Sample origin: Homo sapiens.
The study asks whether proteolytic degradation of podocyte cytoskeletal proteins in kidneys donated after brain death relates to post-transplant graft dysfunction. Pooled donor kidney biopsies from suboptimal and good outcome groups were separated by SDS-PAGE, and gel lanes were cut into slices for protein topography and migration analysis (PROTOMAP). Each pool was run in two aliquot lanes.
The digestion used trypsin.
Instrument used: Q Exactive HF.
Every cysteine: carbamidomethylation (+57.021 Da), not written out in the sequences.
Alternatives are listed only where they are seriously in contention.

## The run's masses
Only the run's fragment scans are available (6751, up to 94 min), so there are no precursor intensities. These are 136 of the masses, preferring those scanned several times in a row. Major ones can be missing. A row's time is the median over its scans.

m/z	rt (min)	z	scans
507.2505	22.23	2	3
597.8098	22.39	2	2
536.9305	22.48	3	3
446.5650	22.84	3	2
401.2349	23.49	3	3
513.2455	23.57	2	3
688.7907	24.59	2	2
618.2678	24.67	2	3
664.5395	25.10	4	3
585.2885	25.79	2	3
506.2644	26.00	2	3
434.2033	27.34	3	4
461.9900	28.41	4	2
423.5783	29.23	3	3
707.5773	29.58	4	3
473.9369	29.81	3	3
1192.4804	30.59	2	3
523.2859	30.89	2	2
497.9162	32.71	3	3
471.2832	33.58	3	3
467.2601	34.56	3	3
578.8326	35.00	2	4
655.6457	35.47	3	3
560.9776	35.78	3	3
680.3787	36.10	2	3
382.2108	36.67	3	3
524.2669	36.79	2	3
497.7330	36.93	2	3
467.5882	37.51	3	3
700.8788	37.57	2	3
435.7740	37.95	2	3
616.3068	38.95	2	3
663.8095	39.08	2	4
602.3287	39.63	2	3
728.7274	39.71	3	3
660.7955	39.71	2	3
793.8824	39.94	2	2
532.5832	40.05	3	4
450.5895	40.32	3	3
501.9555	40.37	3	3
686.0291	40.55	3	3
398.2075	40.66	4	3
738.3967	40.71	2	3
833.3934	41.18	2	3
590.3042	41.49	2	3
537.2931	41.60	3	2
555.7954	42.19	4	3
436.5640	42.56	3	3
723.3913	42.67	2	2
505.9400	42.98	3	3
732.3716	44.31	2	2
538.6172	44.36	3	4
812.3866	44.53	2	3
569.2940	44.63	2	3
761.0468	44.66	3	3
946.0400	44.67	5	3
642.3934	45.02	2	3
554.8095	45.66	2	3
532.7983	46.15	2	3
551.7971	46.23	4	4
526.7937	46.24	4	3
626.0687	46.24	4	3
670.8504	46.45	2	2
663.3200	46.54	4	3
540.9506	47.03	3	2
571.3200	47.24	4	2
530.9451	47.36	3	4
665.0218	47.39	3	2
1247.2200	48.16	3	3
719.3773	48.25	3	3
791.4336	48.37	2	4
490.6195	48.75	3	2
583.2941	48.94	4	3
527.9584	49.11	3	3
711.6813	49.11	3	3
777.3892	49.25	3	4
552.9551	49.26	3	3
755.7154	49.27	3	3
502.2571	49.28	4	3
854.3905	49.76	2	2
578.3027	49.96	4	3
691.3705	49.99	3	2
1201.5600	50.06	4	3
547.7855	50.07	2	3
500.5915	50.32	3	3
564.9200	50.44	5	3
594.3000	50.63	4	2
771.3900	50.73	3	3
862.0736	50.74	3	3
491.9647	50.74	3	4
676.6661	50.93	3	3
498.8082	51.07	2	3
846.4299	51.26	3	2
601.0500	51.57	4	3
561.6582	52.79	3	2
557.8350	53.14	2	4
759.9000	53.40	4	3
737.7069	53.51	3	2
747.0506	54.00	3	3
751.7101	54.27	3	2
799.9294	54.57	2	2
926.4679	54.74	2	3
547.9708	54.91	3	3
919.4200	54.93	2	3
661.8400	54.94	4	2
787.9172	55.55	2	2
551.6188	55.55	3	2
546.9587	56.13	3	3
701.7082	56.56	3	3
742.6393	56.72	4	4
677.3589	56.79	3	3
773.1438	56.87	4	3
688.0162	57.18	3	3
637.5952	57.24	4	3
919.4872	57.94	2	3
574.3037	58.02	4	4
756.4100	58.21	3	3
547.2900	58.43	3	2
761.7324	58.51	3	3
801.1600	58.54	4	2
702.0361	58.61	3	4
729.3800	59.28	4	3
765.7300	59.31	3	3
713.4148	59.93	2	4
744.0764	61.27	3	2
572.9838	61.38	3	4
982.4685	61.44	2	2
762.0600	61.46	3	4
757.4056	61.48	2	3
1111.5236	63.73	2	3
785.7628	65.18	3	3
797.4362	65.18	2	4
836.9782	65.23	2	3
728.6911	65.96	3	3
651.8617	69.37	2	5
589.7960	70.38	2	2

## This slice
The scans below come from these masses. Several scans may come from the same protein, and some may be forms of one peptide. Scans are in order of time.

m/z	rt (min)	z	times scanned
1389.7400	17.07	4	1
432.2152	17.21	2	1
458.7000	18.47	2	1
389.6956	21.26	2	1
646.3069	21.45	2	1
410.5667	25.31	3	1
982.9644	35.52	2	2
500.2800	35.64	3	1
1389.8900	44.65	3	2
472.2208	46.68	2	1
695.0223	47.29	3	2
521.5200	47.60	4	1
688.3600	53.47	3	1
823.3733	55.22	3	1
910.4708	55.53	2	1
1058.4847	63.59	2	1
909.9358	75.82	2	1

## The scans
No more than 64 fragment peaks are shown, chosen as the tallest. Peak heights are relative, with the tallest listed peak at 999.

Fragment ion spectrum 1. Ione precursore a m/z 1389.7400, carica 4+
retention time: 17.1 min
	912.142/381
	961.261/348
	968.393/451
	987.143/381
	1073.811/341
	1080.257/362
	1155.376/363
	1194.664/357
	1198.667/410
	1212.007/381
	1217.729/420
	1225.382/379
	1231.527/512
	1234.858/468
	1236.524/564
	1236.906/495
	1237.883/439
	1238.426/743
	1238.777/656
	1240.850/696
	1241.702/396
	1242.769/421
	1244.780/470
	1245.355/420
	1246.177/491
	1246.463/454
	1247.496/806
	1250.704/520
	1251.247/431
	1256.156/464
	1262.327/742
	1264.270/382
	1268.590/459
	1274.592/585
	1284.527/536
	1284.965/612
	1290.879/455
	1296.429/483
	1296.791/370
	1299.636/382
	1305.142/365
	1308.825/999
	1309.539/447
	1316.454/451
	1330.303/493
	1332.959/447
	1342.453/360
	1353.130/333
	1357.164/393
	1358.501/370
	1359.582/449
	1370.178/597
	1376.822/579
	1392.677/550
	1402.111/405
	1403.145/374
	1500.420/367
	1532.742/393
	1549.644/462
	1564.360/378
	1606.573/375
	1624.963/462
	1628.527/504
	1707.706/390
Peptide: no confident match

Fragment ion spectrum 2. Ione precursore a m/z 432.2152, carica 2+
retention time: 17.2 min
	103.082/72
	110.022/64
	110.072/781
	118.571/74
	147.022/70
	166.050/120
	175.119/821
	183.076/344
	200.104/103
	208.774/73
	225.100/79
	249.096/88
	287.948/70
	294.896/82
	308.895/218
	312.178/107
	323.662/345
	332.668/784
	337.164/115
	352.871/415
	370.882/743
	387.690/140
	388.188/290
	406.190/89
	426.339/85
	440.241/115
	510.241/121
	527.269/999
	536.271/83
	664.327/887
Peptide: AQHSQHR, 98%
Peak annotations: 527.269 = y4 | 664.327 = y5 | 175.119 = y1 | 332.668 = y5^2+ | 110.072 = imm(H) | 323.662 = y5-H2O^2+ | 183.076 = b2-NH3 | 388.188 = y6-NH3^2+ | 387.690 = y6-H2O^2+ | 510.241 = y4-NH3 | 440.241 = y3 | 337.164 = b3 | 312.178 = y2 | 200.104 = b2 | 406.190 = b4-H2O | 225.100 = int(HS)

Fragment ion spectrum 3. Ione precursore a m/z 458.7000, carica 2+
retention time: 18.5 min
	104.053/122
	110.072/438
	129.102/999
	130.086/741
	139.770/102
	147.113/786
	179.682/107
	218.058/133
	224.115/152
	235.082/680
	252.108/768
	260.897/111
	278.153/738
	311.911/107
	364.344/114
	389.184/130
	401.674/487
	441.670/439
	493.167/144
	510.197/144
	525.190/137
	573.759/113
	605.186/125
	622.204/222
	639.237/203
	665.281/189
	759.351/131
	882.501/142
Peptide: none found

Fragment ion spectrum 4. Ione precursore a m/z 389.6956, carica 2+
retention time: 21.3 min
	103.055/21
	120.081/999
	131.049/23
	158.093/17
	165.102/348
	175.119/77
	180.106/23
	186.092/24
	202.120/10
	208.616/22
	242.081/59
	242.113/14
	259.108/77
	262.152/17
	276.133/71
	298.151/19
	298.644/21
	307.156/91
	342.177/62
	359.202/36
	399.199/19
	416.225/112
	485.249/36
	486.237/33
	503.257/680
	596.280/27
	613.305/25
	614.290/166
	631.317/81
Peptide: FQSGPSR, 99%
Peak annotations: 120.081 = imm(F) | 503.257 = y5 | 614.290 = y6-NH3 | 416.225 = y4 | 307.156 = y6-H2O^2+ | 631.317 = y6 | 259.108 = b2-NH3 | 175.119 = y1 | 276.133 = b2 | 342.177 = y3-NH3 | 359.202 = y3 | 485.249 = y5-H2O | 613.305 = y6-H2O | 208.616 = y4^2+ | 399.199 = y4-NH3 | 262.152 = y2 | 158.093 = y1-NH3 | 242.113 = int(SGP)

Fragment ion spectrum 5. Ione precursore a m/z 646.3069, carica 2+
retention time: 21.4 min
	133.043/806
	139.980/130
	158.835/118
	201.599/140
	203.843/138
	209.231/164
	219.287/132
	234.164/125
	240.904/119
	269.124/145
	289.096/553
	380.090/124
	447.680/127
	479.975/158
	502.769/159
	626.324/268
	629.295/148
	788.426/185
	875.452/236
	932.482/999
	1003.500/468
Peptide: GACAGSEDAVKAR, 90%
Peak annotations: 932.482 = y9 | 133.043 = imm(C(cam)) | 289.096 = b3 | 1003.500 = y10 | 875.452 = y8 | 788.426 = y7

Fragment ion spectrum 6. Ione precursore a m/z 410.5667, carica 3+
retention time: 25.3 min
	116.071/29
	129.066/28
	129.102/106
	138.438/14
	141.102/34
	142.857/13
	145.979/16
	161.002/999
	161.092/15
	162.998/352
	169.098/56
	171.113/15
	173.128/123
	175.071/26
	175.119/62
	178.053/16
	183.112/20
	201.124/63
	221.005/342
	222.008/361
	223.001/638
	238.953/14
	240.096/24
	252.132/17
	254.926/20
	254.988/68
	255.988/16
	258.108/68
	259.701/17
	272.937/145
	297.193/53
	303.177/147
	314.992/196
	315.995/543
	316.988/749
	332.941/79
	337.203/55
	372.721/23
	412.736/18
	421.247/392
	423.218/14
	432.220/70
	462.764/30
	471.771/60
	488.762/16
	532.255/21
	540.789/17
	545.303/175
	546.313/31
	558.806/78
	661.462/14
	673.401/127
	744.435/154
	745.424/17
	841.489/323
Peptide: ISSTPAKLEQR, 99%
Peak annotations: 421.247 = y7^2+ | 841.489 = y7 | 545.303 = y4 | 744.435 = y6 | 303.177 = y2 | 673.401 = y5 | 173.128 = a2 | 558.806 = y10^2+ | 432.220 = y3 | 201.124 = b2 | 175.119 = y1 | 471.771 = y8^2+ | 337.203 = y5^2+ | 297.193 = int(PAK) | 462.764 = y8-H2O^2+ | 372.721 = y6^2+ | 183.112 = b2-H2O | 412.736 = y7-NH3^2+

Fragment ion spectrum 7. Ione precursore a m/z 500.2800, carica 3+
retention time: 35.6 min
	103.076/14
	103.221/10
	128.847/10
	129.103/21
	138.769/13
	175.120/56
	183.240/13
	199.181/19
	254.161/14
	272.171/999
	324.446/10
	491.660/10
Peptide: KKWSGAGTKPWPR, 90%
Peak annotations: 272.171 = y2 | 175.120 = y1 | 129.103 = b2^2+ | 254.161 = y2-H2O

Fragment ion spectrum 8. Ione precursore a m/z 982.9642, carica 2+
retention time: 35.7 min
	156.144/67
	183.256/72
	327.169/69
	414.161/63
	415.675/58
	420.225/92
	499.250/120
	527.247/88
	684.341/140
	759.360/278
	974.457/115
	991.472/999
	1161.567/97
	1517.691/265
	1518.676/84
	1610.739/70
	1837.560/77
Peptide: none found

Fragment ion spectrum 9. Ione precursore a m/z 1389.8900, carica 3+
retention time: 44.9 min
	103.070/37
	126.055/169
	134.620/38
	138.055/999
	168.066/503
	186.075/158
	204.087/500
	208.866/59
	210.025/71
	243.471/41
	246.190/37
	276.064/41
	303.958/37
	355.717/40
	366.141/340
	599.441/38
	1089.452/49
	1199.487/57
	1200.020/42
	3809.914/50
Peptide: no reliable match

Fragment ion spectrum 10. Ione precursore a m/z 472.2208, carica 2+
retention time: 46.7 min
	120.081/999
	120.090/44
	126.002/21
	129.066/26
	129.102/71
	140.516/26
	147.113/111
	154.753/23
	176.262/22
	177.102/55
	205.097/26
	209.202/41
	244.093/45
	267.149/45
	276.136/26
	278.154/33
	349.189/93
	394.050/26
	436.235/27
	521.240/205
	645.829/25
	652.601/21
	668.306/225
Peptide: AGFFGDAMK, 99%
Peak annotations: 120.081 = imm(F) | 668.306 = y6 | 521.240 = y5 | 147.113 = y1 | 349.189 = y3 | 129.102 = y1-H2O | 177.102 = int(GF-CO) | 244.093 = int(GDA) | 278.154 = y2 | 276.136 = b3 | 205.097 = int(GF) | 129.066 = b2

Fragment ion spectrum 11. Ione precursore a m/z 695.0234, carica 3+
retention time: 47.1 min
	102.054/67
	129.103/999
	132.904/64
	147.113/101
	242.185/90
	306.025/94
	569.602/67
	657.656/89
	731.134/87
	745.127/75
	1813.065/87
Peptide: KKEEHPILFLYYEDMK, 60%
Peak annotations: 129.103 = b2^2+ | 147.113 = y1 | 102.054 = imm(E)

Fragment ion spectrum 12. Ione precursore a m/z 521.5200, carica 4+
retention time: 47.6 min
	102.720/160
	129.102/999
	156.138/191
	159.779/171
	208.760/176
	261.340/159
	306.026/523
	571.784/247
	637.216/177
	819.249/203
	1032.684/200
Peptide: KKEEHPILFLYYEDMK, 60%
Peak annotations: 129.102 = b2^2+

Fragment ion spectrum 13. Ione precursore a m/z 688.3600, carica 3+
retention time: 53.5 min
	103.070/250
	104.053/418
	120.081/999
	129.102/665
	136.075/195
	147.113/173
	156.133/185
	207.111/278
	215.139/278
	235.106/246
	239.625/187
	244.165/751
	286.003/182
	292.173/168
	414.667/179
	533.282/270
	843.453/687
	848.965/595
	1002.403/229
Peptide: no reliable match

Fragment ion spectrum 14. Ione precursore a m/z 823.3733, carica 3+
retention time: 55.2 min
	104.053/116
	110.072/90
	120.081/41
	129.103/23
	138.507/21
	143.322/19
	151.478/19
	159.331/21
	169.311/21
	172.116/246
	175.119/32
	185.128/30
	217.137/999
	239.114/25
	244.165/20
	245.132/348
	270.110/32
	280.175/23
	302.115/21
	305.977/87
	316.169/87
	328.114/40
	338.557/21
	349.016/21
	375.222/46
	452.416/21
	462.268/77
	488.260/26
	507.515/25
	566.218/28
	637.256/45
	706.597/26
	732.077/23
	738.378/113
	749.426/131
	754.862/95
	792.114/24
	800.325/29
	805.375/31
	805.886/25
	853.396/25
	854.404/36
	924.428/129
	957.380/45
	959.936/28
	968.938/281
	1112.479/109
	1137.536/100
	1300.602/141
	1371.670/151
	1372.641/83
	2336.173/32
Peptide: MIATDPDDTHAYNVADFESLSR, 99%
Peak annotations: 217.137 = a2 | 245.132 = b2 | 968.938 = y17^2+ | 1371.670 = y12 | 1300.602 = y11 | 924.428 = y8 | 104.053 = imm(M) | 738.378 = y6 | 1112.479 = y20^2+ | 1137.536 = y10 | 754.862 = y13^2+ | 110.072 = imm(H) | 316.169 = b3 | 462.268 = y4 | 637.256 = int(PDDTHA) | 120.081 = imm(F) | 328.114 = int(DPD) | 175.119 = y1 | 805.375 = y14^2+ | 185.128 = int(IA) | 566.218 = int(PDDTH) | 959.936 = y17-H2O^2+ | 239.114 = int(TH) | 853.396 = y7

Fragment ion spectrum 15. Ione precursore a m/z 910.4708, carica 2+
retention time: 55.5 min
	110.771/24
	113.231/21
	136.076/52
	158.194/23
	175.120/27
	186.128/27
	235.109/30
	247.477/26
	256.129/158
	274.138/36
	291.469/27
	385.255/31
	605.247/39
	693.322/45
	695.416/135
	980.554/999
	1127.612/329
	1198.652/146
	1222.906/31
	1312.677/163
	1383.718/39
Peptide: SSVYANAFPSTPVNPLR, 99%
Peak annotations: 980.554 = y9 | 1127.612 = y10 | 1312.677 = y12 | 256.129 = b3-H2O | 1198.652 = y11 | 695.416 = y6 | 136.076 = imm(Y) | 693.322 = b7 | 1383.718 = y13 | 605.247 = b6-NH3 | 274.138 = b3 | 385.255 = y3 | 175.120 = y1

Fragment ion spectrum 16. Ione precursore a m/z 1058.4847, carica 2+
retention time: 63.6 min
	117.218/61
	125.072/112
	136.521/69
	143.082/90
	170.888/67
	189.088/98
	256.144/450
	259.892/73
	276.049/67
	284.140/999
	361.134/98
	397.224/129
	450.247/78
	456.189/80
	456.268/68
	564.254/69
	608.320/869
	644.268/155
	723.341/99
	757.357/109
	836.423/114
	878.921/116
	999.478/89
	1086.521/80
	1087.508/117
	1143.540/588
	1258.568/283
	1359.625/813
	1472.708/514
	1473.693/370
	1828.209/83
Peptide: STGDPWLTDGSYLDGTGFAR, 99%
Peak annotations: 284.140 = int(PW) | 608.320 = y6 | 1359.625 = y13 | 1143.540 = y11 | 1472.708 = y14 | 256.144 = int(PW-CO) | 1258.568 = y12 | 644.268 = b6 | 397.224 = int(PWL) | 836.423 = y8 | 757.357 = b7 | 723.341 = y7 | 361.134 = b4 | 189.088 = b2 | 999.478 = y9 | 1086.521 = y10 | 456.189 = int(GDPW) | 450.247 = y4

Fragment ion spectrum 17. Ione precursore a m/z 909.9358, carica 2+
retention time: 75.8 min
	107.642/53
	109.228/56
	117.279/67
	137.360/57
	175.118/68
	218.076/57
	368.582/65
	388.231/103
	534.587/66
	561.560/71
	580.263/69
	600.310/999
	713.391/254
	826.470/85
Peptide: ADDKVAILTDDEEEQK, 60%
Peak annotations: 600.310 = b6 | 713.391 = b7 | 826.470 = b8

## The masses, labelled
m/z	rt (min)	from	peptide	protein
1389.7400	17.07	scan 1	no label	-
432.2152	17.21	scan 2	AQHSQHR	GLUD1 (or a close relative)
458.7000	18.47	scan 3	no label	-
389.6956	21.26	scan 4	FQSGPSR	CUBN
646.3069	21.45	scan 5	GACAGSEDAVKAR	SPTAN1
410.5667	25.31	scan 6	ISSTPAKLEQR	HSPG2
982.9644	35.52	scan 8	no label	-
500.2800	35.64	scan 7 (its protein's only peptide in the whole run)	KKWSGAGTKPWPR	MFSD12 (rests on one peptide)
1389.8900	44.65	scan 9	no label	-
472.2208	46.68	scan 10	AGFFGDAMK	HSPG2
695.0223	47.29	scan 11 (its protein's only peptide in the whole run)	KKEEHPILFLYYEDMK (uncertain)	SULT1B1, if the peptide is right (rests on one peptide)
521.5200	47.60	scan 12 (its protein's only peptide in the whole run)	KKEEHPILFLYYEDMK (uncertain)	SULT1B1, if the peptide is right (rests on one peptide)
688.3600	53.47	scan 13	no label	-
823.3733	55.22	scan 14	MIATDPDDTHAYNVADFESLSR	COL12A1
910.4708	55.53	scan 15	SSVYANAFPSTPVNPLR	MGAM
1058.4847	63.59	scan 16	STGDPWLTDGSYLDGTGFAR	LAMA5
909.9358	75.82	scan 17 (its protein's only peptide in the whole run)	ADDKVAILTDDEEEQK (uncertain)	MFSD6, if the peptide is right (rests on one peptide)

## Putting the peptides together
- Scans 6 and 10: 2 peptides of Basement membrane-specific heparan sulfate proteoglycan core protein (HSPG2, P98160). These scans cover residues 797-805 and 3149-3159 of its 4391 residues.